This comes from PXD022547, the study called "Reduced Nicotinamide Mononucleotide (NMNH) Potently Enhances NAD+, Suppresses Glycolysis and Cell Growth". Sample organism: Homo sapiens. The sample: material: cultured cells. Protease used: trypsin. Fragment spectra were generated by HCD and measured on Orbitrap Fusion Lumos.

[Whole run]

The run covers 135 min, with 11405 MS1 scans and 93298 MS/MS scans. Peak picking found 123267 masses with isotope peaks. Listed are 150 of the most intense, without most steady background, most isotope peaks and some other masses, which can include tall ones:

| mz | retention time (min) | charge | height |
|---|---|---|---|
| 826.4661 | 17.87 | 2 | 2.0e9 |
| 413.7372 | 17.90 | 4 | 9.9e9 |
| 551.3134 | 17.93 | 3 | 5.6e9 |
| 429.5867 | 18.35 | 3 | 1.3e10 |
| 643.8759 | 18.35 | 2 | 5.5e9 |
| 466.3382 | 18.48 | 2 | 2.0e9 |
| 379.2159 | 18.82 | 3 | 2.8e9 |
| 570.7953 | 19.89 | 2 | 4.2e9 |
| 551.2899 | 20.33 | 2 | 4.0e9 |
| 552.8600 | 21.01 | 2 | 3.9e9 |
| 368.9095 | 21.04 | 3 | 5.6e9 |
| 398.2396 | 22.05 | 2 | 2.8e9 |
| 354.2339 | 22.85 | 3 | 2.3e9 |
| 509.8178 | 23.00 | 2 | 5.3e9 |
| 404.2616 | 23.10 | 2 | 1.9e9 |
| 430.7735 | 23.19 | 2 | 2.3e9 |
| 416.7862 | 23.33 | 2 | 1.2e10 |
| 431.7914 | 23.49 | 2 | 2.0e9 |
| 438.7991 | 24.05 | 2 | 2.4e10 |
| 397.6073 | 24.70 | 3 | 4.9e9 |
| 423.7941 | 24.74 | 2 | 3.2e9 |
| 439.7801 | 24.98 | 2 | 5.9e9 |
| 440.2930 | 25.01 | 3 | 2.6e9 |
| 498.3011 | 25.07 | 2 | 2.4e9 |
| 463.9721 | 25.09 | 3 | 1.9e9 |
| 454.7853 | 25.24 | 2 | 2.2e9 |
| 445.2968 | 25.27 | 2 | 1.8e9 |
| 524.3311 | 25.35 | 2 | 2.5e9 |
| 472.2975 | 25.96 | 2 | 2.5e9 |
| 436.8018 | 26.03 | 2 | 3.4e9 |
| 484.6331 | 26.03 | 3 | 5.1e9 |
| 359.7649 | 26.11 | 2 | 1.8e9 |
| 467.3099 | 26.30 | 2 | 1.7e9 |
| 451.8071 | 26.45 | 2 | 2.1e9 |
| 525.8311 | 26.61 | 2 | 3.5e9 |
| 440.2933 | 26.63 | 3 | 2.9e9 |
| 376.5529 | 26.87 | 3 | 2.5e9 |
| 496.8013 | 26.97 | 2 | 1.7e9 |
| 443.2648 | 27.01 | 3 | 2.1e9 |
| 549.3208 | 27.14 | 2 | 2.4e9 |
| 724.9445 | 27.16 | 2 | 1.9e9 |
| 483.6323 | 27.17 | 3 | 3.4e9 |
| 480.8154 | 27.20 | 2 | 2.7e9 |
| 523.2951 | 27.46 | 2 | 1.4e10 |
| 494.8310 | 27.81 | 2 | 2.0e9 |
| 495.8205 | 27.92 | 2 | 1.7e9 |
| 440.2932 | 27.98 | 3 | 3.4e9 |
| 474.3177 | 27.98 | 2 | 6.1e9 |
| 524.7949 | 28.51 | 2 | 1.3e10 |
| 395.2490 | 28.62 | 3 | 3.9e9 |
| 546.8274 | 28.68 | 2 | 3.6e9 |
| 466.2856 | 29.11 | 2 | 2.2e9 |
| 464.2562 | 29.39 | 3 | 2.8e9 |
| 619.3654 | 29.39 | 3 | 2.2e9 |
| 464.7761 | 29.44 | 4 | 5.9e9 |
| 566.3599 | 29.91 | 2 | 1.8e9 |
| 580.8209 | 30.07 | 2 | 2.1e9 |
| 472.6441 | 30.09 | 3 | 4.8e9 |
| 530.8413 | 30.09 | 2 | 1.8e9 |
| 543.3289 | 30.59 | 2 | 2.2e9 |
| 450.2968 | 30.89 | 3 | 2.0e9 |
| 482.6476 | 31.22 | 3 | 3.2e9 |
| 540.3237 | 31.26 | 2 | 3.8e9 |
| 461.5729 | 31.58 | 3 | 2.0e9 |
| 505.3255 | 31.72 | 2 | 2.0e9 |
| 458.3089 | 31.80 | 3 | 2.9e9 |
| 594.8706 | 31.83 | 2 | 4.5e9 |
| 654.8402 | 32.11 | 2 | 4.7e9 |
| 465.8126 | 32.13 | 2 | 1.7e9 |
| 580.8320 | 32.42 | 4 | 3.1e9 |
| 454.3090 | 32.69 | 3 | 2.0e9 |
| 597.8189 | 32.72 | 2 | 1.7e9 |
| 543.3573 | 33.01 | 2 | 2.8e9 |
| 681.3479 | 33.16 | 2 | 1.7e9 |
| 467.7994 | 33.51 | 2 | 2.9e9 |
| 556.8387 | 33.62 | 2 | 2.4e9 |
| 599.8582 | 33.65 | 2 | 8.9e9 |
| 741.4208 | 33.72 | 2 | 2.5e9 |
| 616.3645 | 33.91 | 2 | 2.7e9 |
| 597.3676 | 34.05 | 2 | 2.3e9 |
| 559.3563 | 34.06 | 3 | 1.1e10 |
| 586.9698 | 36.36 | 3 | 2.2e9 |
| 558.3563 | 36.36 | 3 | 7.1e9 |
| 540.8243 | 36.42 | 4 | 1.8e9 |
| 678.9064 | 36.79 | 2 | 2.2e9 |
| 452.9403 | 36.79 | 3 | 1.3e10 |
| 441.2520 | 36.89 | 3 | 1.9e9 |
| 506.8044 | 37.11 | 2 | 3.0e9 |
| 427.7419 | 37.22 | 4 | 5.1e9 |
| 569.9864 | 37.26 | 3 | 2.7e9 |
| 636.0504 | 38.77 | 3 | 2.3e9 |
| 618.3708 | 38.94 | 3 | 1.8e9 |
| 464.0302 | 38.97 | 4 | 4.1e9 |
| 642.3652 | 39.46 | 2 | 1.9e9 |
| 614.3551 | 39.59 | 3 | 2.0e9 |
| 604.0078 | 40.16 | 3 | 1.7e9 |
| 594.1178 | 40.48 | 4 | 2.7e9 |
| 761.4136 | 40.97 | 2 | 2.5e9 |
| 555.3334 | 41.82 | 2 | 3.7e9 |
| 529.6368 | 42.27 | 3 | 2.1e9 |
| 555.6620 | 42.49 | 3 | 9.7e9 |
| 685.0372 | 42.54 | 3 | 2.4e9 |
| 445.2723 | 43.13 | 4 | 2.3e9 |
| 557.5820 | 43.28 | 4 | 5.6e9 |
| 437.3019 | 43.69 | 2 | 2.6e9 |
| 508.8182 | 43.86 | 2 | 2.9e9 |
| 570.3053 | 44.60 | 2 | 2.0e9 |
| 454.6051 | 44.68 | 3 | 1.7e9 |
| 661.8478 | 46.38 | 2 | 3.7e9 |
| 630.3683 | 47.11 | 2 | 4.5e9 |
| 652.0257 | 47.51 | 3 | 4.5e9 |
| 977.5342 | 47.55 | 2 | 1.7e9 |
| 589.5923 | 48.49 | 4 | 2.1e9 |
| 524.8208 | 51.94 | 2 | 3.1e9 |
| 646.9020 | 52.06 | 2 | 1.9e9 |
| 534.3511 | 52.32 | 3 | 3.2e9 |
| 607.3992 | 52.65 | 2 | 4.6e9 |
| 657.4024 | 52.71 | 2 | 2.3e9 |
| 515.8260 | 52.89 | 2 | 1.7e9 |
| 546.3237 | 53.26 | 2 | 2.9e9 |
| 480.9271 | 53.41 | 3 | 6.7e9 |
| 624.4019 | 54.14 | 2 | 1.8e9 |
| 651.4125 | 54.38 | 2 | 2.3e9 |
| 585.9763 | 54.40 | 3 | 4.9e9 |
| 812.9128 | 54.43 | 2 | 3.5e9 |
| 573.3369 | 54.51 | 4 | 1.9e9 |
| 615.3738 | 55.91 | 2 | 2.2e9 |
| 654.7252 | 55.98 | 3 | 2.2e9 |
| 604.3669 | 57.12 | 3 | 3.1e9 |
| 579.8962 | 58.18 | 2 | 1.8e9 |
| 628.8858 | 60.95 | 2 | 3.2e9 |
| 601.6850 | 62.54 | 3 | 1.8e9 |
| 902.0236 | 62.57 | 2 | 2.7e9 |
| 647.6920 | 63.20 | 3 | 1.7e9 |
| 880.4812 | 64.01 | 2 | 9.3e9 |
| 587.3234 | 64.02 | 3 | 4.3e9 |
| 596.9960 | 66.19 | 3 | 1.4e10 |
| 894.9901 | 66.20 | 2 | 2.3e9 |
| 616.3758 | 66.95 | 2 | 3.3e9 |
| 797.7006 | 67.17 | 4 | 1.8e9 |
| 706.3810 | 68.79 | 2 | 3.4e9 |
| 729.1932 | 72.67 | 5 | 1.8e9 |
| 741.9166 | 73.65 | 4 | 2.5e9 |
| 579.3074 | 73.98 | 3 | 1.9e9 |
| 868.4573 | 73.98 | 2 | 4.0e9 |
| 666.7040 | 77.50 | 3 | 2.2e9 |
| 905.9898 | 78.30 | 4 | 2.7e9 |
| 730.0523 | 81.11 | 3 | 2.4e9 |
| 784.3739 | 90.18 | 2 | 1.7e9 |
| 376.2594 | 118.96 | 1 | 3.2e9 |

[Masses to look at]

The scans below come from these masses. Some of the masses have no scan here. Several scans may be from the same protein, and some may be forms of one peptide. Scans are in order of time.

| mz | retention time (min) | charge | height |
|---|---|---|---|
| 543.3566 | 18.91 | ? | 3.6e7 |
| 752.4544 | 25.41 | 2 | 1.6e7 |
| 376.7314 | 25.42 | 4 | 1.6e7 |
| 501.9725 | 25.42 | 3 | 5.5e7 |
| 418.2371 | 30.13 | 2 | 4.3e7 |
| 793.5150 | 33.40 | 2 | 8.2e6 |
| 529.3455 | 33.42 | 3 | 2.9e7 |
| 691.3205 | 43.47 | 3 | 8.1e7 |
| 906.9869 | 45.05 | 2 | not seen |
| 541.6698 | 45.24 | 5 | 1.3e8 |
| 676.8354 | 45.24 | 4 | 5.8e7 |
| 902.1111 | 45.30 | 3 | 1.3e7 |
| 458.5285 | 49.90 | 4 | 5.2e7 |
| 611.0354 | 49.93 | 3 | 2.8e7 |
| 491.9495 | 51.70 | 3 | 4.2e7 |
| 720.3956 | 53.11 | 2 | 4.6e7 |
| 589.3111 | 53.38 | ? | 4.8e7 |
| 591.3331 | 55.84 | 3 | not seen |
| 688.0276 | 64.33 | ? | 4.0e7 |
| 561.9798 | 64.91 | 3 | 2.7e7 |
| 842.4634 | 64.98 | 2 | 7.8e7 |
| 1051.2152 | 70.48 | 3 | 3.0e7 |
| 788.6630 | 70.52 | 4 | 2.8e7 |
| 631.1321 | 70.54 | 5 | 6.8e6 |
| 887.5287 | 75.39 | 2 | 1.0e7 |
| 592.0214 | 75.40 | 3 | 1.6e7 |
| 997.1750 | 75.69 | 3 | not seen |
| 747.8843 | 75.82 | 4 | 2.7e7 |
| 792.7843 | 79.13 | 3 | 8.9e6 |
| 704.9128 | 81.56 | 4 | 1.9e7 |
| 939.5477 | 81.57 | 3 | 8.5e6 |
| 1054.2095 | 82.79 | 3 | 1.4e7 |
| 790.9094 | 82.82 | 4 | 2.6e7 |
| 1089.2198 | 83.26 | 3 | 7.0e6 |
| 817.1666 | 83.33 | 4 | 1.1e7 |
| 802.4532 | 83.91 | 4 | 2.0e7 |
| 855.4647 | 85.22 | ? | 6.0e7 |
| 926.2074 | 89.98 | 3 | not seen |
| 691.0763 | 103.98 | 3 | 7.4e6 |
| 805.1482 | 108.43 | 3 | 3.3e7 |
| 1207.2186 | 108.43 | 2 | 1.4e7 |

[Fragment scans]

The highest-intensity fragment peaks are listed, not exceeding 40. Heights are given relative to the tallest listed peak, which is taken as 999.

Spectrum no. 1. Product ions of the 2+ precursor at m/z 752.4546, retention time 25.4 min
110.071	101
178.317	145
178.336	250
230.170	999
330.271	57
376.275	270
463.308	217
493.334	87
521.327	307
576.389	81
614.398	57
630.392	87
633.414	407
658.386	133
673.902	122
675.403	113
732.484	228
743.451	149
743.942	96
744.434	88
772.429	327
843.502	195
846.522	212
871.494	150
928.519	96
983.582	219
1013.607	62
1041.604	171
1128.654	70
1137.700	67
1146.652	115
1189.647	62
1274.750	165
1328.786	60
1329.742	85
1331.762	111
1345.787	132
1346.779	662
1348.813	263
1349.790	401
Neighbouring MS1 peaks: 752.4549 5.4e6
Leading candidate: K(tmt)YHNVGLSK(tmt)
Probability: 0.90
Not ruled out: (tmt)-KYHNVGLSK(tmt) - 0.10
Protein: Heterogeneous nuclear ribonucleoprotein D0 (HNRNPD, Q14103)
Peak assignments, assuming the first: 110.071 = imm. H, 230.170 = tag ion, 330.271 = a1, 376.275 = y1, 463.308 = y2, 493.334 = a2, 521.327 = b2, 576.389 = y3, 630.392 = a3, 633.414 = y4, 658.386 = b3, 732.484 = y5, 743.451 = precursor-H2O++, 743.942 = precursor-NH3++, 744.434 = a4, 772.429 = b4, 843.502 = a5, 846.522 = y6, 871.494 = b5, 928.519 = b6, 983.582 = y7, 1013.607 = a7, 1041.604 = b7, 1146.652 = y8

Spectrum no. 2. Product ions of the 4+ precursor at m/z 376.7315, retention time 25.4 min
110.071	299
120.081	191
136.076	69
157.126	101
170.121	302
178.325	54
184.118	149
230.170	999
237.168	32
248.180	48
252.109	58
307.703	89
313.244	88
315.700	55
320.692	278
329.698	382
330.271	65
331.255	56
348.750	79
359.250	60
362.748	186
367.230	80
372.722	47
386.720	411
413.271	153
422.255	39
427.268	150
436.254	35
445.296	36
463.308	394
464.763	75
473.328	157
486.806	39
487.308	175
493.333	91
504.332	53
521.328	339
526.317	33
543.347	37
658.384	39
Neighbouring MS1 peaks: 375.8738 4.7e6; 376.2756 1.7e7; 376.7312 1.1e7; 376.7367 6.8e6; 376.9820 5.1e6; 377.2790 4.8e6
Leading candidate: K(tmt)YHNVGLSK(tmt)
Probability: 0.40
Not ruled out: (tmt)-KYHNVGLSK(tmt) - 0.40
Protein: Heterogeneous nuclear ribonucleoprotein D0 (HNRNPD, Q14103)
Peak assignments, assuming the first: 110.071 = imm. H, 136.076 = imm. Y, 230.170 = tag ion, 252.109 = int HN, 320.692 = b3-H2O++, 329.698 = b3++, 330.271 = a1, 359.250 = y1-NH3, 386.720 = b4++, 436.254 = b5++, 445.296 = y2-H2O, 463.308 = y2, 464.763 = b6++, 493.333 = a2, 521.328 = b2, 658.384 = b3

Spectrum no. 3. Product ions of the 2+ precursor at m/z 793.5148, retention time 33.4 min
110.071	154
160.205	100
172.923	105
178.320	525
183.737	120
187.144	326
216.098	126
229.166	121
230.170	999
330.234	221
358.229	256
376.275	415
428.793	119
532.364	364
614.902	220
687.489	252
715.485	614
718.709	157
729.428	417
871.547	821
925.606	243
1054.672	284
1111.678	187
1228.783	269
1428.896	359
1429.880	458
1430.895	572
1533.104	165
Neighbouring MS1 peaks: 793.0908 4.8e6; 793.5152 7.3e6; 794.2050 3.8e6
Leading candidate: (tmt)-QK(tmt)PIEGVK(tmt)
Probability: 0.99
Not ruled out: n/a
Protein: Iron-sulfur cluster transfer protein NUBPL (NUBPL, Q8TB37)
Peak assignments: 230.170 = tag ion, 330.234 = a1, 358.229 = b1, 376.275 = y1, 532.364 = y3, 614.902 = y7++, 687.489 = a2, 715.485 = b2, 871.547 = y6, 925.606 = b4, 1054.672 = b5, 1111.678 = b6, 1228.783 = y7

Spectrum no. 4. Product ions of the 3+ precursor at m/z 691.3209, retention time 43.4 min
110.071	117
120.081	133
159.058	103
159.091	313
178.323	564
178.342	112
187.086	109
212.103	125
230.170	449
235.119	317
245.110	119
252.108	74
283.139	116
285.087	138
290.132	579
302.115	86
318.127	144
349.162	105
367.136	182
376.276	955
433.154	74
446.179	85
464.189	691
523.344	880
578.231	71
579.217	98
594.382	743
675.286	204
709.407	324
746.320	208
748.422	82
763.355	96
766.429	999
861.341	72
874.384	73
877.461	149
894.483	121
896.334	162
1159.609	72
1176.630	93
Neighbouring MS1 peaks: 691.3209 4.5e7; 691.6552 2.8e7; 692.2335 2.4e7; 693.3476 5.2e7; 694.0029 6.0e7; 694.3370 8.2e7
Leading candidate: MWDPHNDPNAQGDAFK(tmt)
Probability: 0.99
Not ruled out: n/a
Protein: U1 small nuclear ribonucleoprotein 70 kDa (SNRNP70, P08621)
Peak assignments: 110.071 = imm. H, 120.081 = imm. F, 159.091 = imm. W, 212.103 = int PN, 230.170 = tag ion, 235.119 = int PH, 252.108 = int HN, 283.139 = int PNA, 290.132 = a2, 302.115 = int WD, 318.127 = b2, 349.162 = int PHN, 367.136 = int HND, 376.276 = y1, 433.154 = b3, 464.189 = int DPHN, 523.344 = y2, 594.382 = y3, 675.286 = int PHNDPN, 709.407 = y4, 748.422 = y5-H2O, 766.429 = y5, 877.461 = y6-NH3, 894.483 = y6, 896.334 = b7, 1176.630 = y9

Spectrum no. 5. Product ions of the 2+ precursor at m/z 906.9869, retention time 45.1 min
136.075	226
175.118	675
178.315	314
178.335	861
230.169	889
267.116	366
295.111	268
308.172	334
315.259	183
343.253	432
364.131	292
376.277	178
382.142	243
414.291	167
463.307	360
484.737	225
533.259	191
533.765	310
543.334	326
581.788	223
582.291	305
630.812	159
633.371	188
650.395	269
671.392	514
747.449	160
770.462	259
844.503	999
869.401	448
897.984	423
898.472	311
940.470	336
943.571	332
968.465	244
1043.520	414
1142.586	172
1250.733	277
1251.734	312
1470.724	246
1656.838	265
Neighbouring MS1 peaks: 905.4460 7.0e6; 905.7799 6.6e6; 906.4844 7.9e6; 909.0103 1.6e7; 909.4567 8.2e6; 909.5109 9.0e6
Leading candidate: (tmt)-LAEQVSSYNESK(tmt)
Probability: 0.99
Not ruled out: n/a
Protein: GPALPP motifs-containing protein 1 (GPALPP1, Q8IXQ4)
Peak assignments: 136.075 = imm. Y, 230.169 = tag ion, 315.259 = a1, 343.253 = b1, 376.277 = y1, 414.291 = b2, 463.307 = y2, 543.334 = b3, 671.392 = b4, 770.462 = b5, 897.984 = precursor-H2O++, 898.472 = precursor-NH3++, 1043.520 = y7, 1142.586 = y8, 1470.724 = y11

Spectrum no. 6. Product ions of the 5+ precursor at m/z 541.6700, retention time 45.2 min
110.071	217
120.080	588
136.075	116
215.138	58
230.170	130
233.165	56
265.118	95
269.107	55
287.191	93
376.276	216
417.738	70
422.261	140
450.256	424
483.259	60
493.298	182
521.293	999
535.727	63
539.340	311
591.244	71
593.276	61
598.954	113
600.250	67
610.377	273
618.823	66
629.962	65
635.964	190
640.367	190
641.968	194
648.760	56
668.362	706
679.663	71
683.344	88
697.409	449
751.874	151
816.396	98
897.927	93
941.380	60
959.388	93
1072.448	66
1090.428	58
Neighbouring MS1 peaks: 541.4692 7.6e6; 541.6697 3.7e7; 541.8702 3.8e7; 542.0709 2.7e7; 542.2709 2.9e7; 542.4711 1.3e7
Leading candidate: (tmt)-GYAFIEYEHERDMHSAYK(tmt)
Probability: 0.99
Not ruled out: n/a
Protein: U1 small nuclear ribonucleoprotein 70 kDa (SNRNP70, P08621)
Peak assignments: 110.071 = imm. H, 120.080 = imm. F, 136.075 = imm. Y, 230.170 = tag ion, 269.107 = int MH, 287.191 = b1, 376.276 = y1, 417.738 = y5++, 422.261 = a2, 450.256 = b2, 483.259 = y6++, 493.298 = a3, 521.293 = b3, 539.340 = y2, 598.954 = y12+++, 610.377 = y3, 618.823 = y8++, 640.367 = a4, 641.968 = y13+++, 668.362 = b4, 679.663 = y14+++, 683.344 = y9++, 697.409 = y4, 751.874 = y10++, 816.396 = y11++, 897.927 = y12++

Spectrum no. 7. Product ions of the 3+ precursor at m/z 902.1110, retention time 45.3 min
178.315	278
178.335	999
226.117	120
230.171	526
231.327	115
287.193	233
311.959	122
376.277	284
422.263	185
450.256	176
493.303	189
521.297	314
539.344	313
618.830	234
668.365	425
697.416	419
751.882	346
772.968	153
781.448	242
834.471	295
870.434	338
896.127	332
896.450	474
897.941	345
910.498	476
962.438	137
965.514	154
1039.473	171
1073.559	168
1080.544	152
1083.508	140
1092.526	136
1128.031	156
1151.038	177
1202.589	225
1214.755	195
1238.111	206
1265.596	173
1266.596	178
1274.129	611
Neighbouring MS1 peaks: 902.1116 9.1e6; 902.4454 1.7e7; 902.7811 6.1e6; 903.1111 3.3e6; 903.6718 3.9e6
The same neutral mass as scan 6, at another charge and at about the same time. Shared peaks include that scan's b3, b4, y1, y2, y4, y8++, y10++ and y12++.
Leading candidate: (tmt)-GYAFIEYEHERDMHSAYK(tmt)
Probability: 0.99
Not ruled out: n/a
Protein: U1 small nuclear ribonucleoprotein 70 kDa (SNRNP70, P08621)
Peak assignments: 230.171 = tag ion, 287.193 = b1, 376.277 = y1, 422.263 = a2, 450.256 = b2, 493.303 = a3, 521.297 = b3, 539.344 = y2, 618.830 = y8++, 668.365 = b4, 697.416 = y4, 751.882 = y10++, 781.448 = b5, 834.471 = y5, 870.434 = b12++, 896.127 = precursor-H2O+++, 896.450 = precursor-NH3+++, 897.941 = y12++, 910.498 = b6, 962.438 = y13++, 965.514 = y6, 1039.473 = b15-NH3++, 1073.559 = b7, 1080.544 = y7, 1083.508 = b16++, 1092.526 = y15++, 1128.031 = y16++, 1202.589 = b8

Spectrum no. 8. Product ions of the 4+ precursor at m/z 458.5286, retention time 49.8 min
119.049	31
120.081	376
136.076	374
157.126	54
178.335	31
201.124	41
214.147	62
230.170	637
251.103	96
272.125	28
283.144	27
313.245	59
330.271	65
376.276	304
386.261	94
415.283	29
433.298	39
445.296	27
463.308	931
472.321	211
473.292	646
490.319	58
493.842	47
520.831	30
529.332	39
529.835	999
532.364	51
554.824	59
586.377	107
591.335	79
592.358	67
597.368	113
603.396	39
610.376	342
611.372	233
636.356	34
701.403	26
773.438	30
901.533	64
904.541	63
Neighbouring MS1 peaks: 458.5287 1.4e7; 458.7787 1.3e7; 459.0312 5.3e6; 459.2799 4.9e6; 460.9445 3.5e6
Leading candidate: K(tmt)DLK(tmt)DYFSK(tmt)
Probability: 0.75
Not ruled out: (tmt)-KDLK(tmt)DYFSK(tmt) - 0.25
Protein: Heterogeneous nuclear ribonucleoprotein D0 (HNRNPD, Q14103)
Peak assignments, assuming the first: 120.081 = imm. F, 136.076 = imm. Y, 230.170 = tag ion, 330.271 = a1, 376.276 = y1, 445.296 = a2, 463.308 = y2, 472.321 = b4++, 473.292 = b2, 520.831 = b5-H2O++, 529.835 = b5++, 586.377 = b3, 610.376 = y3, 611.372 = b6++, 636.356 = int K(tmt)DY, 701.403 = int DLK(tmt)D, 773.438 = y4

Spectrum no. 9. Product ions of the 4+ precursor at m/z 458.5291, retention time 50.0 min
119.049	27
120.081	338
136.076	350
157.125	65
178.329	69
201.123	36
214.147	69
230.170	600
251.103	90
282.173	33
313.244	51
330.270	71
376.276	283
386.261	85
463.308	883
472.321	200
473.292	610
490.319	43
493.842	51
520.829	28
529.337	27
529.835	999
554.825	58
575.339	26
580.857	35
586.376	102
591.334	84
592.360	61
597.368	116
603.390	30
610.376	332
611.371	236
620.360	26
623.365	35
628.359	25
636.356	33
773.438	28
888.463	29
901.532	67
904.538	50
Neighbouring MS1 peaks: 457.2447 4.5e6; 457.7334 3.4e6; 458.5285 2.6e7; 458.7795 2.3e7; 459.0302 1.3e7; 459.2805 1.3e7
Leading candidate: K(tmt)DLK(tmt)DYFSK(tmt)
Probability: 0.85
Not ruled out: (tmt)-KDLK(tmt)DYFSK(tmt) - 0.10
Protein: Heterogeneous nuclear ribonucleoprotein D0 (HNRNPD, Q14103)
Peak assignments, assuming the first: 120.081 = imm. F, 136.076 = imm. Y, 230.170 = tag ion, 330.270 = a1, 376.276 = y1, 463.308 = y2, 472.321 = b4++, 473.292 = b2, 520.829 = b5-H2O++, 529.835 = b5++, 586.376 = b3, 592.360 = y3-H2O, 610.376 = y3, 611.371 = b6++, 623.365 = y6++, 636.356 = int K(tmt)DY, 773.438 = y4, 888.463 = y5

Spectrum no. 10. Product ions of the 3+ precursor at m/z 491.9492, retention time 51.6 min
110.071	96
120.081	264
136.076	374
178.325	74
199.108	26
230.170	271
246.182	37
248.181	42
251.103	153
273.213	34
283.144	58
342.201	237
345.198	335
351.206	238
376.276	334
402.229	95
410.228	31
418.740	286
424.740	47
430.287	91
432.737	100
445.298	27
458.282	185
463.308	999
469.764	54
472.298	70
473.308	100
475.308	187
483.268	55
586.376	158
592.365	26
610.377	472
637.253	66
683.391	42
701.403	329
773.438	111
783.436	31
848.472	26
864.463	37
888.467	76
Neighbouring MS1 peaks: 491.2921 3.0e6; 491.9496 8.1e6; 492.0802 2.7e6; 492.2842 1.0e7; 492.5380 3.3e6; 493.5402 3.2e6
Relative to scan 9, the neutral mass is about 357.26 Da lighter. Recurring here: scan 9's y1, y2, y3, y4 and y5. Moved by the same mass, divided by the ion's charge: scan 9's b5++ to 351.206 (b4++ here), b6++ to 432.737 (b5++ here).
Leading candidate: DLK(tmt)DYFSK(tmt)
Probability: 0.99
Not ruled out: n/a
Protein: Heterogeneous nuclear ribonucleoprotein D0 (HNRNPD, Q14103)
Peak assignments: 120.081 = imm. F, 136.076 = imm. Y, 230.170 = tag ion, 342.201 = b4-H2O++, 351.206 = b4++, 376.276 = y1, 432.737 = b5++, 445.298 = y2-H2O, 463.308 = y2, 586.376 = b3, 592.365 = y3-H2O, 610.377 = y3, 683.391 = b4-H2O, 701.403 = b4, 773.438 = y4, 864.463 = b5, 888.467 = y5

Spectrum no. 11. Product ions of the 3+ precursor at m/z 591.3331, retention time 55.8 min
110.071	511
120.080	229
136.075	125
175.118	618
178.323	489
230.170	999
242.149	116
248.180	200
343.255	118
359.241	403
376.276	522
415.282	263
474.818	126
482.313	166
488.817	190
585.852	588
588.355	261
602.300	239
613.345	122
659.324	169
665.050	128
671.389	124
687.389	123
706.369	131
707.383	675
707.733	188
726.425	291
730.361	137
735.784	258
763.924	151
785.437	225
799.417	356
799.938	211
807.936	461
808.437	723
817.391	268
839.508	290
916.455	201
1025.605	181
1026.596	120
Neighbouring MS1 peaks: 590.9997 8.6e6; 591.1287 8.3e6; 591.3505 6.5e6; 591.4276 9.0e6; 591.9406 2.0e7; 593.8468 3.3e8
Leading candidate: (tmt)-QEN(deam)GASVILRDIAR
Probability: 0.98
Not ruled out: n/a
Protein: Elongation factor 1-delta (EEF1D, P29692)
Peak assignments: 175.118 = y1, 230.170 = tag ion, 359.241 = y3, 585.852 = y11++, 602.300 = b3, 613.345 = y5-NH3, 659.324 = b4, 707.383 = b11++, 726.425 = y6-NH3, 730.361 = b5, 763.924 = b12++, 817.391 = b6, 839.508 = y7-NH3, 916.455 = b7, 1025.605 = y9-NH3

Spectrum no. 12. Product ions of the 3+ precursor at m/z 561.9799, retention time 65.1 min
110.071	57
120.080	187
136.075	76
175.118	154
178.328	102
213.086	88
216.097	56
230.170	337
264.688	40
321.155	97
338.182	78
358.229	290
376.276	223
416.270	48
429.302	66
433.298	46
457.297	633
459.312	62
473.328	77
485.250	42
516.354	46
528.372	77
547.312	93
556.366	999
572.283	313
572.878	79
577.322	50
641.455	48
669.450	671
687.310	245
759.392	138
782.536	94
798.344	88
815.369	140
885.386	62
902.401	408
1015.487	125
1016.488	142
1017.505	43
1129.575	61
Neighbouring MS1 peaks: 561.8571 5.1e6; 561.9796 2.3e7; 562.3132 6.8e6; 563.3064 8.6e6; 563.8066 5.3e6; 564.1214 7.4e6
Leading candidate: (tmt)-QVVILSQDSFYR
Probability: 0.99
Not ruled out: n/a
Protein: Uridine-cytidine kinase 2 (UCK2, Q9BZX2)
Peak assignments: 120.080 = imm. F, 136.075 = imm. Y, 175.118 = y1, 216.097 = int SQ, 230.170 = tag ion, 321.155 = y2-NH3, 338.182 = y2, 358.229 = b1, 429.302 = a2, 457.297 = b2, 485.250 = y3, 528.372 = a3, 556.366 = b3, 572.283 = y4, 641.455 = a4, 669.450 = b4, 687.310 = y5, 782.536 = b5, 798.344 = y6-NH3, 815.369 = y6, 902.401 = y7, 1015.487 = y8, 1016.488 = y8 iso1

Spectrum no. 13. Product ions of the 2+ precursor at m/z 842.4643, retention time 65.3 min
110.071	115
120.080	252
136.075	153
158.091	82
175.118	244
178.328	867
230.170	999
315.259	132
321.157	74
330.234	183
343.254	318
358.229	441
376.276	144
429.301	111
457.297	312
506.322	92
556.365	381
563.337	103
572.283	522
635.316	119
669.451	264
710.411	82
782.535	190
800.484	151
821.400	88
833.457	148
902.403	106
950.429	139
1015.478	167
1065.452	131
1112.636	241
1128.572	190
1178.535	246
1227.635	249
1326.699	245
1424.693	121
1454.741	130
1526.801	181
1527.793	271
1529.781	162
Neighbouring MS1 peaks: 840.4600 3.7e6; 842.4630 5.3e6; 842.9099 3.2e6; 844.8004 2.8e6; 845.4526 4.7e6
Same neutral mass as scan 12, at another charge and at about the same time. Recurring here: that scan's b2, b3, b4, b5, y1, y4, y7 and y8.
Leading candidate: (tmt)-QVVILSQDSFYR
Probability: 0.99
Not ruled out: n/a
Protein: Uridine-cytidine kinase 2 (UCK2, Q9BZX2)
Peak assignments: 120.080 = imm. F, 136.075 = imm. Y, 158.091 = y1-NH3, 175.118 = y1, 230.170 = tag ion, 321.157 = y2-NH3, 330.234 = a1, 358.229 = b1, 429.301 = a2, 457.297 = b2, 556.365 = b3, 572.283 = y4, 669.451 = b4, 782.535 = b5, 833.457 = precursor-H2O++, 902.403 = y7, 1015.478 = y8, 1112.636 = b8, 1128.572 = y9, 1227.635 = y10, 1326.699 = y11

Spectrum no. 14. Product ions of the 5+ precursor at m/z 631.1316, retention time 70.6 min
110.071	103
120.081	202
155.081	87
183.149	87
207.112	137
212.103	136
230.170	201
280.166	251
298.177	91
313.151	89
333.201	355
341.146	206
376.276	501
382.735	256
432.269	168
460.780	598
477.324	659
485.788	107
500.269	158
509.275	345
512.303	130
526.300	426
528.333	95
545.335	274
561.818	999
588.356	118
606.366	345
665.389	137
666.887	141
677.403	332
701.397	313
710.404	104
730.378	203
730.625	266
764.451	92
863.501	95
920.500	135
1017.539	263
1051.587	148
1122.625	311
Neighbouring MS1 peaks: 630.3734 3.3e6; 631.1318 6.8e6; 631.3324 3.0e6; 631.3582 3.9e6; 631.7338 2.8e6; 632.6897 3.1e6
Leading candidate: (tmt)-LGQHVVGMAPLSVGSLDDEPGGEAETK(tmt)
Probability: 0.99
Not ruled out: n/a
Protein: Elongation factor Ts, mitochondrial (TSFM, P43897)
Peak assignments: 110.071 = imm. H, 155.081 = int PG, 212.103 = int PGG, 230.170 = tag ion, 280.166 = int PLS-H2O, 298.177 = int PLS, 333.201 = b4++, 341.146 = int EPGG, 376.276 = y1, 382.735 = b5++, 432.269 = b6++, 460.780 = b7++, 477.324 = y2, 500.269 = y8-H2O++, 509.275 = y8++, 526.300 = b8++, 528.333 = b3, 561.818 = b9++, 588.356 = y3-H2O, 606.366 = y3, 665.389 = b4, 666.887 = b11++, 677.403 = y4, 701.397 = b12-H2O++, 710.404 = b12++, 1017.539 = y8, 1051.587 = b8, 1122.625 = b9

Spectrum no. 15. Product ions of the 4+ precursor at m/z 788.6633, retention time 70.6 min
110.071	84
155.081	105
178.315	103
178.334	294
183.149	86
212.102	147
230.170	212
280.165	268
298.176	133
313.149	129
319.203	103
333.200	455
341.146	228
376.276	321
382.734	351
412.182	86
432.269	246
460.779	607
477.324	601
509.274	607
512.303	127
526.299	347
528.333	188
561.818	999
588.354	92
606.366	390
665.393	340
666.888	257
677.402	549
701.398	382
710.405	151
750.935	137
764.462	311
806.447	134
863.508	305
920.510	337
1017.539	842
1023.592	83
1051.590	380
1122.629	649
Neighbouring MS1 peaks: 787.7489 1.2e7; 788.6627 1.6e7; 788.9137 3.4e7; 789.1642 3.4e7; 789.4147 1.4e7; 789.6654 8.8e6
Same neutral mass as scan 14, at another charge and at about the same time. The peaks in common include that scan's b11++, b12++, y1, y2, y3, y4, y8 and y8++.
Leading candidate: (tmt)-LGQHVVGMAPLSVGSLDDEPGGEAETK(tmt)
Probability: 0.99
Not ruled out: n/a
Protein: Elongation factor Ts, mitochondrial (TSFM, P43897)
Peak assignments: 110.071 = imm. H, 155.081 = int PG, 212.102 = int PGG, 230.170 = tag ion, 280.165 = int PLS-H2O, 298.176 = int PLS, 333.200 = b4++, 341.146 = int EPGG, 376.276 = y1, 382.734 = b5++, 412.182 = int PGGEA, 432.269 = b6++, 460.779 = b7++, 477.324 = y2, 509.274 = y8++, 526.299 = b8++, 528.333 = b3, 561.818 = b9++, 588.354 = y3-H2O, 606.366 = y3, 665.393 = b4, 666.888 = b11++, 677.402 = y4, 701.398 = b12-H2O++, 710.405 = b12++, 750.935 = b13-H2O++, 764.462 = b5, 806.447 = y5, 1017.539 = y8, 1023.592 = a8, 1051.590 = b8, 1122.629 = b9

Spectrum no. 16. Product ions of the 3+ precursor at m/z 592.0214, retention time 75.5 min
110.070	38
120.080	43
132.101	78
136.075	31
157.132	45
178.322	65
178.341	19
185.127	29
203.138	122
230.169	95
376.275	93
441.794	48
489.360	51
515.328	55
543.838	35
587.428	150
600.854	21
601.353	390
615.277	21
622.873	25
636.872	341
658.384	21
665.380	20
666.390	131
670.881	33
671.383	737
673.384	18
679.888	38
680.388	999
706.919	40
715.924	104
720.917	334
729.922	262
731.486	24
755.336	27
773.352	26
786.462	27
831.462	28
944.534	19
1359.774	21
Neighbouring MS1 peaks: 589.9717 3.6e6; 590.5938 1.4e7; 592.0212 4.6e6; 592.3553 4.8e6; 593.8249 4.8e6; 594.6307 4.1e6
Leading candidate: (tmt)-K(tmt)PPTFGDASVIAL
Probability: 0.99
Not ruled out: n/a
Protein: ATP synthase F(1) complex subunit gamma, mitochondrial (ATP5F1C, P36542)
Peak assignments: 120.080 = imm. F, 132.101 = y1, 185.127 = y2-H2O, 203.138 = y2, 230.169 = tag ion, 441.794 = b4++, 515.328 = b5++, 543.838 = b6++, 587.428 = b1, 601.353 = b7++, 615.277 = int PPTFGD, 636.872 = b8++, 671.383 = b9-H2O++, 680.388 = b9++, 720.917 = b10-H2O++, 729.922 = b10++, 786.462 = b11++, 1359.774 = b9

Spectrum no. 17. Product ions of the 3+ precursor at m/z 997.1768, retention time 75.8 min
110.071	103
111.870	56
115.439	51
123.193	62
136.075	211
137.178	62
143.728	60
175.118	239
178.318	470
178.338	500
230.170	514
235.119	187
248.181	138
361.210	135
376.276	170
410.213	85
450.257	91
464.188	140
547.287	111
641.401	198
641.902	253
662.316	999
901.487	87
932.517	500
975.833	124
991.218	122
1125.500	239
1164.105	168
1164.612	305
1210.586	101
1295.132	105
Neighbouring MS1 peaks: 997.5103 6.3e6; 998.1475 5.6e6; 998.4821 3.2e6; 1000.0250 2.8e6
Leading candidate: (tmt)-MWDPHNDPNAQGDAFK(tmt)TLFVAR selected as M+1
Probability: 0.90
Not ruled out: n/a
Protein: U1 small nuclear ribonucleoprotein 70 kDa (SNRNP70, P08621)
Peak assignments: 110.071 = imm. H, 175.118 = y1, 230.170 = tag ion, 235.119 = int PH, 361.210 = b1, 464.188 = int DPHN, 547.287 = b2, 641.401 = y9++, 641.902 = y9++ iso1, 662.316 = b3, 932.517 = y15++, 1125.500 = b7, 1164.105 = y19++, 1164.612 = y19++ iso1

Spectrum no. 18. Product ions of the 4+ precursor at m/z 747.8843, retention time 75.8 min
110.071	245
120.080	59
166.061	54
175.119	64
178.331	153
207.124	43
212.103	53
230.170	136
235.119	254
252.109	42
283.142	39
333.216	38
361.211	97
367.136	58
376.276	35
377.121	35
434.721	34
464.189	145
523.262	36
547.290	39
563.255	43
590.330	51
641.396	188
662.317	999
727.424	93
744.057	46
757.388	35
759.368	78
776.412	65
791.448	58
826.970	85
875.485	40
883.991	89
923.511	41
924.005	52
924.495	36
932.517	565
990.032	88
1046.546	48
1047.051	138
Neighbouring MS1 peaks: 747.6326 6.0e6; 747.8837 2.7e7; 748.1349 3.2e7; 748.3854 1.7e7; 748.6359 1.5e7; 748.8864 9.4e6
Leading candidate: (tmt)-MWDPHNDPNAQGDAFK(tmt)TLFVAR
Probability: 0.99
Not ruled out: n/a
Protein: U1 small nuclear ribonucleoprotein 70 kDa (SNRNP70, P08621)
Peak assignments: 110.071 = imm. H, 120.080 = imm. F, 175.119 = y1, 207.124 = int PH-CO, 212.103 = int PN, 230.170 = tag ion, 235.119 = int PH, 252.109 = int HN, 283.142 = int PNA, 333.216 = a1, 361.211 = b1, 367.136 = int HND, 464.189 = int DPHN, 547.290 = b2, 563.255 = b7++, 641.396 = y9++, 662.317 = b3, 727.424 = y11++, 744.057 = y18+++, 759.368 = b4, 776.412 = y19+++, 791.448 = y12++, 826.970 = y13++, 875.485 = y14-NH3++, 883.991 = y14++, 923.511 = y15-H2O++, 924.005 = y15-NH3++, 932.517 = y15++, 990.032 = y16++, 1047.051 = y17++

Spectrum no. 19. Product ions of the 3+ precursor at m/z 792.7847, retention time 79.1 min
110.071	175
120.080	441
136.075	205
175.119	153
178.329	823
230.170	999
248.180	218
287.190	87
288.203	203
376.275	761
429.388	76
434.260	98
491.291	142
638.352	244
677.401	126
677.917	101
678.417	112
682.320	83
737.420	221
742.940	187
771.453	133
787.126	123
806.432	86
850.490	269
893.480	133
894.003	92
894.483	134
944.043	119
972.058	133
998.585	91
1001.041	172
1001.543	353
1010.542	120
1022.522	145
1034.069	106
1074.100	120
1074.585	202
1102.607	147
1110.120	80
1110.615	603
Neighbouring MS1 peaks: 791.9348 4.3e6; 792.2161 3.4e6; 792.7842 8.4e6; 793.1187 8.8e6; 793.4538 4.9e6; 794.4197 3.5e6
Leading candidate: (tmt)-GFGFVLFK(tmt)ESESVDK(tmt)
Probability: 0.99
Not ruled out: n/a
Protein: Heterogeneous nuclear ribonucleoprotein D0 (HNRNPD, Q14103)
Peak assignments: 120.080 = imm. F, 230.170 = tag ion, 287.190 = b1, 376.275 = y1, 434.260 = b2, 638.352 = b4, 677.401 = y4, 677.917 = b8++, 678.417 = b8++ iso1, 737.420 = b5, 850.490 = b6, 893.480 = y6, 894.003 = b12++, 894.483 = y6 iso1, 972.058 = y13++, 1001.041 = b14++, 1001.543 = b14++ iso1, 1022.522 = y7

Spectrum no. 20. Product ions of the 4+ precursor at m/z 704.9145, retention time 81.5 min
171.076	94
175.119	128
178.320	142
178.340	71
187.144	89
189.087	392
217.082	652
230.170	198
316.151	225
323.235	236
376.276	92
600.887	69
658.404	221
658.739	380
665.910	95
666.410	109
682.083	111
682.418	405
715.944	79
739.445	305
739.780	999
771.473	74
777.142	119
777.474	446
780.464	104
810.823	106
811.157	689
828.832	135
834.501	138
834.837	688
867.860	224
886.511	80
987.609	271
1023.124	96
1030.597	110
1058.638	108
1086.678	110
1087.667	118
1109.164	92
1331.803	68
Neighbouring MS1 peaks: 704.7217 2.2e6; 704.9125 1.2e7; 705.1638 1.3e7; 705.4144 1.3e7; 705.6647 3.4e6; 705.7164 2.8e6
Leading candidate: SEVATLTAAGK(tmt)EVMLVGIGDK(tmt)IR
Probability: 0.99
Not ruled out: n/a
Protein: ATP synthase F(1) complex subunit gamma, mitochondrial (ATP5F1C, P36542)
Peak assignments: 175.119 = y1, 189.087 = a2, 217.082 = b2, 230.170 = tag ion, 316.151 = b3, 323.235 = y3++, 658.404 = y14+++, 658.739 = y14+++ iso1, 665.910 = y10++, 666.410 = y10++ iso1, 682.083 = y15+++, 739.445 = y17+++, 777.142 = y18+++, 810.823 = y19+++, 834.501 = y20+++, 987.609 = y7, 1086.678 = y8

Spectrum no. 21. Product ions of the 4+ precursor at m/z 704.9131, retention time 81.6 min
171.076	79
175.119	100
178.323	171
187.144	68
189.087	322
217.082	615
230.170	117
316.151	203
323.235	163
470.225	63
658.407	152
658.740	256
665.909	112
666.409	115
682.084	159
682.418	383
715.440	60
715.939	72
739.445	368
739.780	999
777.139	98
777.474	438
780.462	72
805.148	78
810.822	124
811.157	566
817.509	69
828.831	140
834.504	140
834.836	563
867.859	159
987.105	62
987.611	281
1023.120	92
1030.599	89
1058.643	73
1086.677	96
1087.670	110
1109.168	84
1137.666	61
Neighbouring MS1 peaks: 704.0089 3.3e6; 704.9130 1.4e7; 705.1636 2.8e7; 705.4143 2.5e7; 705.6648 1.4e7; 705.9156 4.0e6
The same precursor as scan 20 and at about the same time. Recurring here: scan 20's y8, y10++, y14+++, y15+++, y17+++, y18+++, y19+++ and y20+++.
Leading candidate: SEVATLTAAGK(tmt)EVMLVGIGDK(tmt)IR
Probability: 0.99
Not ruled out: n/a
Protein: ATP synthase F(1) complex subunit gamma, mitochondrial (ATP5F1C, P36542)
Peak assignments: 175.119 = y1, 189.087 = a2, 217.082 = b2, 230.170 = tag ion, 316.151 = b3, 323.235 = y3++, 470.225 = b5-H2O, 658.407 = y14+++, 658.740 = y14+++ iso1, 665.909 = y10++, 666.409 = y10++ iso1, 682.084 = y15+++, 682.418 = y15+++ iso1, 715.440 = y11++, 715.939 = y11++ iso1, 739.445 = y17+++, 777.139 = y18+++, 810.822 = y19+++, 817.509 = y5, 834.504 = y20+++, 987.105 = y14++, 987.611 = y7, 1086.677 = y8

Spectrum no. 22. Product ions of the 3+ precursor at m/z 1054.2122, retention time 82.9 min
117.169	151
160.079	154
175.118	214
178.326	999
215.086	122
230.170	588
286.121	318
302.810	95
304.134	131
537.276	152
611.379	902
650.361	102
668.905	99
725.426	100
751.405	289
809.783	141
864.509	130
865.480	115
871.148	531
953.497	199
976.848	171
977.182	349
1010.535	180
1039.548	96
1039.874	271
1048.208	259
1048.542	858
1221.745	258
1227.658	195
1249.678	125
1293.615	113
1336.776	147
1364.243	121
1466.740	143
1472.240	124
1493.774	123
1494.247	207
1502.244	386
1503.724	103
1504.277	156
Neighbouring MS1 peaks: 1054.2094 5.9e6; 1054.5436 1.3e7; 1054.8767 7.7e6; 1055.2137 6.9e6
Leading candidate: MTAMDNASK(tmt)NASEMIDK(tmt)LTLTFNR
Probability: 0.90
Not ruled out: n/a
Protein: ATP synthase F(1) complex subunit gamma, mitochondrial (ATP5F1C, P36542)
Peak assignments: 175.118 = y1, 215.086 = b2-H2O, 230.170 = tag ion, 286.121 = b3-H2O, 304.134 = b3, 537.276 = y4, 611.379 = y8++, 650.361 = y5, 668.905 = y9++, 725.426 = y10++, 751.405 = y6, 864.509 = y7, 976.848 = y22+++, 977.182 = y22+++ iso1, 1010.535 = y23+++, 1048.208 = precursor-H2O+++, 1048.542 = precursor-NH3+++, 1221.745 = y8, 1293.615 = b10, 1336.776 = y9, 1493.774 = b23++

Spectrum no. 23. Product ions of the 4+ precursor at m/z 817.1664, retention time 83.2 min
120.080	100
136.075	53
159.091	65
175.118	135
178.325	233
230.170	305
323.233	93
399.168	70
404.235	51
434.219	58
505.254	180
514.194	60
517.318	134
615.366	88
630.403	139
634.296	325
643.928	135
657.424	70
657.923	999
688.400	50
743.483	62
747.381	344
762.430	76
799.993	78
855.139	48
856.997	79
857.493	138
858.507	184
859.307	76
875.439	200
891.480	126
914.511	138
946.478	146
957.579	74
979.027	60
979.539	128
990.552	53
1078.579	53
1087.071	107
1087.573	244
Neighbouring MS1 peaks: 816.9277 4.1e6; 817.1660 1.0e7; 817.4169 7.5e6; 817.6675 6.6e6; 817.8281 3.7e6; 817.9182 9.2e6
Leading candidate: (tmt)-SSILLDVK(tmt)PWDDETDM(ox)AQLEAC(cam)VR
Probability: 0.99
Not ruled out: n/a
Protein: Elongation factor 1-delta (EEF1D, P29692)
Peak assignments: 159.091 = imm. W, 175.118 = y1, 230.170 = tag ion, 399.168 = int PWD, 404.235 = b2, 434.219 = y3, 505.254 = y4, 514.194 = int PWDD, 517.318 = b3, 630.403 = b4, 634.296 = y5, 657.923 = b8++, 743.483 = b5, 747.381 = y6, 856.997 = b11++, 857.493 = b11++ iso1, 858.507 = b6, 875.439 = y7, 914.511 = b12++, 946.478 = y8, 957.579 = b7, 979.027 = b13++, 1087.071 = b15++, 1087.573 = b15++ iso1

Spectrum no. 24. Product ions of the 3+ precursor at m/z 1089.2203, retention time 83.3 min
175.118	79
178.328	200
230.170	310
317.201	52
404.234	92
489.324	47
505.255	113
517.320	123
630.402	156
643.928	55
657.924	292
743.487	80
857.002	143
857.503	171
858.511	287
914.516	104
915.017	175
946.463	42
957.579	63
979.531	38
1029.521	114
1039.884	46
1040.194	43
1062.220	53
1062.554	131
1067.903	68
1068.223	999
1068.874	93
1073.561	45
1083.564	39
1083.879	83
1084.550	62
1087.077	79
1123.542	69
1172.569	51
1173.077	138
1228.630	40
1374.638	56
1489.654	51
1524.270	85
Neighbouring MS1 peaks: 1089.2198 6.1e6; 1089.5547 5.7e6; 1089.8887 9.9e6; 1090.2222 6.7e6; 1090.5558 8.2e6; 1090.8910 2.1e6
Same neutral mass as scan 23, at another charge and at about the same time. Shared peaks include that scan's b6, b7, b8++, b11++, b12++, b15++, y1 and y4.
Leading candidate: (tmt)-SSILLDVK(tmt)PWDDETDM(ox)AQLEAC(cam)VR
Probability: 0.99
Not ruled out: n/a
Protein: Elongation factor 1-delta (EEF1D, P29692)
Peak assignments: 175.118 = y1, 230.170 = tag ion, 317.201 = b1, 404.234 = b2, 489.324 = a3, 505.255 = y4, 517.320 = b3, 630.402 = b4, 657.924 = b8++, 743.487 = b5, 857.002 = b11++, 857.503 = b11++ iso1, 858.511 = b6, 914.516 = b12++, 915.017 = b12++ iso1, 957.579 = b7, 1087.077 = b15++, 1374.638 = y12-CH4SO, 1489.654 = y13-CH4SO

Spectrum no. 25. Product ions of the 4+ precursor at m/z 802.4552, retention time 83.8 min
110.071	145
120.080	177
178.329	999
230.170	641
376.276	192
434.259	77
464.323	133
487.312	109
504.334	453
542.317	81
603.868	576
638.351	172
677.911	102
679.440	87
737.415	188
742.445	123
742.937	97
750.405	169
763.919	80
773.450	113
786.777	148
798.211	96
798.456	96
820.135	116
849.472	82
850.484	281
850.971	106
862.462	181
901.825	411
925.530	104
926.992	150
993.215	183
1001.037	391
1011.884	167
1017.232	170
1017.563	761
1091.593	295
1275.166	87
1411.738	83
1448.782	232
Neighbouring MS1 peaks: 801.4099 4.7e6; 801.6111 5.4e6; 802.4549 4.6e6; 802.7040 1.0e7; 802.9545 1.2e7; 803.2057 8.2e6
Against scan 19, the neutral mass is about 830.46 Da heavier. Shared peaks include that scan's b2, b4, b5, b8++, b14++ and y1.
Leading candidate: (tmt)-GFGFVLFK(tmt)ESESVDK(tmt)VMDQK(tmt)
Probability: 0.99
Not ruled out: n/a
Protein: Heterogeneous nuclear ribonucleoprotein D0 (HNRNPD, Q14103)
Peak assignments: 120.080 = imm. F, 230.170 = tag ion, 376.276 = y1, 434.259 = b2, 487.312 = y2-NH3, 504.334 = y2, 603.868 = y6++, 638.351 = b4, 677.911 = b8++, 737.415 = b5, 742.445 = b9++, 750.405 = y4, 786.777 = b15+++, 798.211 = precursor-NH3++++, 798.456 = precursor-NH3++++ iso1, 849.472 = y5, 850.484 = b11++, 862.462 = y11++, 901.825 = b18+++, 926.992 = y12++, 1001.037 = b14++

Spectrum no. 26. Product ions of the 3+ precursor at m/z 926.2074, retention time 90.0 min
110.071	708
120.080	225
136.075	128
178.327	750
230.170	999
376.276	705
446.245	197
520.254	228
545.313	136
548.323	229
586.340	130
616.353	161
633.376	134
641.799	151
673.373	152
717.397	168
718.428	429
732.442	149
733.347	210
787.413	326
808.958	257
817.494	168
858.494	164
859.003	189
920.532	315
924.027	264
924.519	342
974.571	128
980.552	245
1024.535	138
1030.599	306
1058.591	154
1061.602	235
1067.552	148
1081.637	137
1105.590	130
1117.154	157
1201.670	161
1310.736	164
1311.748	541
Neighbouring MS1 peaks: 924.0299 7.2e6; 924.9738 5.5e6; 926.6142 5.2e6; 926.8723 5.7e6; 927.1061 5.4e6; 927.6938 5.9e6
Leading candidate: (tmt)-SEVATLTAAGK(tmt)EVMLVGIGDK(tmt)
Probability: 0.99
Not ruled out: n/a
Protein: ATP synthase F(1) complex subunit gamma, mitochondrial (ATP5F1C, P36542)
Peak assignments: 230.170 = tag ion, 376.276 = y1, 446.245 = b2, 545.313 = b3, 548.323 = y3, 616.353 = b4, 717.397 = b5, 718.428 = y5, 808.958 = b12++, 817.494 = y6, 858.494 = b13++, 859.003 = b13++ iso1, 920.532 = precursor-NH3+++, 924.027 = b14++, 980.552 = b15++, 1030.599 = y16++, 1058.591 = b17++, 1061.602 = y8

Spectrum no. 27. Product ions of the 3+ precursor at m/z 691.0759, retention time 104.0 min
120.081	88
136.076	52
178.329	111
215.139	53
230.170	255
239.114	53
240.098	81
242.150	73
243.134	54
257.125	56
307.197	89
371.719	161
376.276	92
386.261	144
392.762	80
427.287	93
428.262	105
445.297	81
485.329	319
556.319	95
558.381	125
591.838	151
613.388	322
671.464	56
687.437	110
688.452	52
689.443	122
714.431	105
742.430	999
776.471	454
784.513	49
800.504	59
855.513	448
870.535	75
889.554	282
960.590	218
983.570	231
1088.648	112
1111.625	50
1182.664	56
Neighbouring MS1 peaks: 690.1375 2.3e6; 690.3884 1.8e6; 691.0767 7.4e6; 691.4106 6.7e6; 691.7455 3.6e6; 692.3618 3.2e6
Leading candidate: (tmt)-GVVQELQQAISK(tmt)LEA
Probability: 0.99
Not ruled out: n/a
Protein: Elongation factor 1-delta (EEF1D, P29692)
Peak assignments: 215.139 = int EL-CO, 230.170 = tag ion, 242.150 = int LQ, 243.134 = int EL, 257.125 = int QQ, 386.261 = b2, 427.287 = int SK(tmt)-H2O, 445.297 = int SK(tmt), 485.329 = b3, 558.381 = int ISK(tmt), 613.388 = b4, 671.464 = int ISK(tmt)L, 689.443 = y4, 714.431 = a5, 742.430 = b5, 776.471 = y5, 855.513 = b6, 889.554 = y6, 960.590 = y7, 983.570 = b7, 1088.648 = y8, 1111.625 = b8, 1182.664 = b9

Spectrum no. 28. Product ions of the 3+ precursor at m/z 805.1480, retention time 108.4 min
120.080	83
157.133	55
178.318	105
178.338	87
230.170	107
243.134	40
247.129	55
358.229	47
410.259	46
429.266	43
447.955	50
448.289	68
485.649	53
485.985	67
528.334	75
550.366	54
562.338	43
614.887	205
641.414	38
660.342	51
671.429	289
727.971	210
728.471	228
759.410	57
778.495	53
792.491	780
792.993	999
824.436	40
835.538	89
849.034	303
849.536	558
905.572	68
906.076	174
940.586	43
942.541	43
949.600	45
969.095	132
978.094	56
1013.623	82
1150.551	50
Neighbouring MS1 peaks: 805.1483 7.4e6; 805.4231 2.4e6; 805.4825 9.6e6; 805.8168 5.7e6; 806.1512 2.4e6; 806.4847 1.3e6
Leading candidate: (tmt)-QAVITK(tmt)ELIEIISGAAALD
Probability: 0.99
Not ruled out: n/a
Protein: ATP synthase F(1) complex subunit gamma, mitochondrial (ATP5F1C, P36542)
Peak assignments: 230.170 = tag ion, 243.134 = int EL, 247.129 = y2, 358.229 = b1, 429.266 = b2, 528.334 = b3, 550.366 = b6++, 614.887 = b7++, 641.414 = b4, 671.429 = b8++, 727.971 = b9++, 728.471 = b9++ iso1, 792.491 = b10++, 792.993 = b10++ iso1, 849.034 = b11++, 849.536 = b11++ iso1, 905.572 = b12++, 940.586 = b13-NH3++, 969.095 = b14-NH3++

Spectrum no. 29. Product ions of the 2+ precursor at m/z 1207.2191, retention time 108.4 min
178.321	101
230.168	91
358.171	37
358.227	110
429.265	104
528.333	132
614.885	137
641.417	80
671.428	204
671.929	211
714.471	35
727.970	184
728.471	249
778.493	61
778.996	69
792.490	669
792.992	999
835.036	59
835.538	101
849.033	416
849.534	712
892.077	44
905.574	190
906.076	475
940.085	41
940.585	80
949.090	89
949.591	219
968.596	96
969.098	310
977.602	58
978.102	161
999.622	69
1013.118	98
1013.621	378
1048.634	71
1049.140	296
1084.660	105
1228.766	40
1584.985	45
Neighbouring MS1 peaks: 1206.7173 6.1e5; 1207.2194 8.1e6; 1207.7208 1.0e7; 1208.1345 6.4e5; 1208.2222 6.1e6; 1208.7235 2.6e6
The same neutral mass as scan 28, at another charge and at about the same time. Shared peaks include scan 28's b1, b2, b3, b4, b9++, b10++, b11++ and b12++.
Leading candidate: (tmt)-QAVITK(tmt)ELIEIISGAAALD
Probability: 0.99
Not ruled out: n/a
Protein: ATP synthase F(1) complex subunit gamma, mitochondrial (ATP5F1C, P36542)
Peak assignments: 230.168 = tag ion, 358.227 = b1, 429.265 = b2, 528.333 = b3, 641.417 = b4, 727.970 = b9++, 728.471 = b9++ iso1, 792.490 = b10++, 792.992 = b10++ iso1, 849.033 = b11++, 849.534 = b11++ iso1, 905.574 = b12++, 940.085 = b13-H2O++, 940.585 = b13-NH3++, 949.090 = b13++, 968.596 = b14-H2O++, 977.602 = b14++, 1013.118 = b15++, 1048.634 = b16++, 1228.766 = b7

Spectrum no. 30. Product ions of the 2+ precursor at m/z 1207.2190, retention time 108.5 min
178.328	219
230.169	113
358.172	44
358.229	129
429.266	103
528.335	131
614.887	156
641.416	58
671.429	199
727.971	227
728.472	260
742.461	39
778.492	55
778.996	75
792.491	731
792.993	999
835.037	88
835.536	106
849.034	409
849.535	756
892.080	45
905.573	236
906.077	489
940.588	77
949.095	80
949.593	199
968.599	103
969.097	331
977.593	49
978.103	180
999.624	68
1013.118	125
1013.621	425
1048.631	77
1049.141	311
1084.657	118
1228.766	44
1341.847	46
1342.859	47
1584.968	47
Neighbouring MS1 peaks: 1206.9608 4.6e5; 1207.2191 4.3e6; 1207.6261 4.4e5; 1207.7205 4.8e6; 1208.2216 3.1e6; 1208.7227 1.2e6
Same precursor as scan 29 and at about the same time. Shared peaks include scan 29's b9++, b10++, b11++, b12++, b13++, b14++, b15++ and b16++.
Leading candidate: (tmt)-QAVITK(tmt)ELIEIISGAAALD
Probability: 0.99
Not ruled out: n/a
Protein: ATP synthase F(1) complex subunit gamma, mitochondrial (ATP5F1C, P36542)
Peak assignments: 230.169 = tag ion, 358.229 = b1, 429.266 = b2, 528.335 = b3, 641.416 = b4, 727.971 = b9++, 728.472 = b9++ iso1, 742.461 = b5, 792.491 = b10++, 792.993 = b10++ iso1, 849.034 = b11++, 849.535 = b11++ iso1, 905.573 = b12++, 906.077 = b12++ iso1, 940.588 = b13-NH3++, 949.095 = b13++, 968.599 = b14-H2O++, 969.097 = b14-NH3++, 977.593 = b14++, 1013.118 = b15++, 1048.631 = b16++, 1228.766 = b7, 1341.847 = b8, 1342.859 = b8 iso1

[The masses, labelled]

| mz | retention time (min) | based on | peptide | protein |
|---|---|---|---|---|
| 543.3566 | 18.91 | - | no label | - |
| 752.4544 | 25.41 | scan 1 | K(tmt)YHNVGLSK(tmt) (site uncertain) | HNRNPD |
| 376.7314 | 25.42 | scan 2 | K(tmt)YHNVGLSK(tmt) (site uncertain) | HNRNPD |
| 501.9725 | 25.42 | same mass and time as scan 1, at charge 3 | K(tmt)YHNVGLSK(tmt) (site uncertain) | HNRNPD |
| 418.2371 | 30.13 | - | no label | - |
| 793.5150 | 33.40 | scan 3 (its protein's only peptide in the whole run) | (tmt)-QK(tmt)PIEGVK(tmt) | NUBPL (rests on one peptide) |
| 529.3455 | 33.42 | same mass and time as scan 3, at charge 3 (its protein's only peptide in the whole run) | (tmt)-QK(tmt)PIEGVK(tmt) | NUBPL (rests on one peptide) |
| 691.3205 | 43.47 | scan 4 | MWDPHNDPNAQGDAFK(tmt) | SNRNP70 |
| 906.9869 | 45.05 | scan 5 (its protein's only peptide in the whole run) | (tmt)-LAEQVSSYNESK(tmt) | GPALPP1 (rests on one peptide) |
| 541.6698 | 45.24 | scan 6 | (tmt)-GYAFIEYEHERDMHSAYK(tmt) | SNRNP70 |
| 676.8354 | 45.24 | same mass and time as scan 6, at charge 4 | (tmt)-GYAFIEYEHERDMHSAYK(tmt) | SNRNP70 |
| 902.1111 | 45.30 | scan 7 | (tmt)-GYAFIEYEHERDMHSAYK(tmt) | SNRNP70 |
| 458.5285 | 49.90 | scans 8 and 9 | K(tmt)DLK(tmt)DYFSK(tmt) (site uncertain) | HNRNPD |
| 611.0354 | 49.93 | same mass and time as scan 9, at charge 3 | K(tmt)DLK(tmt)DYFSK(tmt) (site uncertain) | HNRNPD |
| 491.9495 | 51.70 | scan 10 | DLK(tmt)DYFSK(tmt) | HNRNPD |
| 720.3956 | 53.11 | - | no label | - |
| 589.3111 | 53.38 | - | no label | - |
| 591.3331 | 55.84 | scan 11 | (tmt)-QEN(deam)GASVILRDIAR | EEF1D |
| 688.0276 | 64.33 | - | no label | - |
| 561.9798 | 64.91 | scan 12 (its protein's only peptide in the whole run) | (tmt)-QVVILSQDSFYR | UCK2 (rests on one peptide) |
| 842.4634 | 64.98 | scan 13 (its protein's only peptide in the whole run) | (tmt)-QVVILSQDSFYR | UCK2 (rests on one peptide) |
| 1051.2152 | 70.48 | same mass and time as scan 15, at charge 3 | (tmt)-LGQHVVGMAPLSVGSLDDEPGGEAETK(tmt) | TSFM |
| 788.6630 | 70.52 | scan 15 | (tmt)-LGQHVVGMAPLSVGSLDDEPGGEAETK(tmt) | TSFM |
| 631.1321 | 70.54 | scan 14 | (tmt)-LGQHVVGMAPLSVGSLDDEPGGEAETK(tmt) | TSFM |
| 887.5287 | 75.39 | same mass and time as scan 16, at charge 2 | (tmt)-K(tmt)PPTFGDASVIAL | ATP5F1C |
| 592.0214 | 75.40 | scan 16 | (tmt)-K(tmt)PPTFGDASVIAL | ATP5F1C |
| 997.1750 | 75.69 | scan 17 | (tmt)-MWDPHNDPNAQGDAFK(tmt)TLFVAR selected as M+1 | SNRNP70 |
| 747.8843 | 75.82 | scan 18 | (tmt)-MWDPHNDPNAQGDAFK(tmt)TLFVAR | SNRNP70 |
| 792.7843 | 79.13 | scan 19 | (tmt)-GFGFVLFK(tmt)ESESVDK(tmt) | HNRNPD |
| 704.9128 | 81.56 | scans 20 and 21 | SEVATLTAAGK(tmt)EVMLVGIGDK(tmt)IR | ATP5F1C |
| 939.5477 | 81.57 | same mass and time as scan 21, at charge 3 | SEVATLTAAGK(tmt)EVMLVGIGDK(tmt)IR | ATP5F1C |
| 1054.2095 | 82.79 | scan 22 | MTAMDNASK(tmt)NASEMIDK(tmt)LTLTFNR | ATP5F1C |
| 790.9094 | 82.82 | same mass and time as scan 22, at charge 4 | MTAMDNASK(tmt)NASEMIDK(tmt)LTLTFNR | ATP5F1C |
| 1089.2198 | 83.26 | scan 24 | (tmt)-SSILLDVK(tmt)PWDDETDM(ox)AQLEAC(cam)VR | EEF1D |
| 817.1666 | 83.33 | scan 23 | (tmt)-SSILLDVK(tmt)PWDDETDM(ox)AQLEAC(cam)VR | EEF1D |
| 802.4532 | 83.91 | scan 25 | (tmt)-GFGFVLFK(tmt)ESESVDK(tmt)VMDQK(tmt) | HNRNPD |
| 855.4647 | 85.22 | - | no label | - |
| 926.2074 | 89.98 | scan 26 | (tmt)-SEVATLTAAGK(tmt)EVMLVGIGDK(tmt) | ATP5F1C |
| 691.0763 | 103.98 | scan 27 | (tmt)-GVVQELQQAISK(tmt)LEA | EEF1D |
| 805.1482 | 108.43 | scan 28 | (tmt)-QAVITK(tmt)ELIEIISGAAALD | ATP5F1C |
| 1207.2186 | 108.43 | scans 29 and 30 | (tmt)-QAVITK(tmt)ELIEIISGAAALD | ATP5F1C |

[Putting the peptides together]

- Scans 1, 2, 8, 9, 10, 19 and 25: 5 peptides of Heterogeneous nuclear ribonucleoprotein D0 (HNRNPD, Q14103). These scans cover residues 111-119, 139-158 and 243-251 of its 355 residues.
- Scans 4, 6, 7, 17 and 18: 3 peptides of U1 small nuclear ribonucleoprotein 70 kDa (SNRNP70, P08621). These scans cover residues 88-109 and 145-162 of its 437 residues.
- Scans 11, 23, 24 and 27: 3 peptides of Elongation factor 1-delta (EEF1D, P29692). These scans cover residues 39-52, 96-110 and 196-219 of its 281 residues.
- Scans 16, 20, 21, 22, 26, 28, 29 and 30: 5 peptides of ATP synthase F(1) complex subunit gamma, mitochondrial (ATP5F1C, P36542). These scans cover residues 116-138, 159-171, 254-277 and 280-298 of its 298 residues.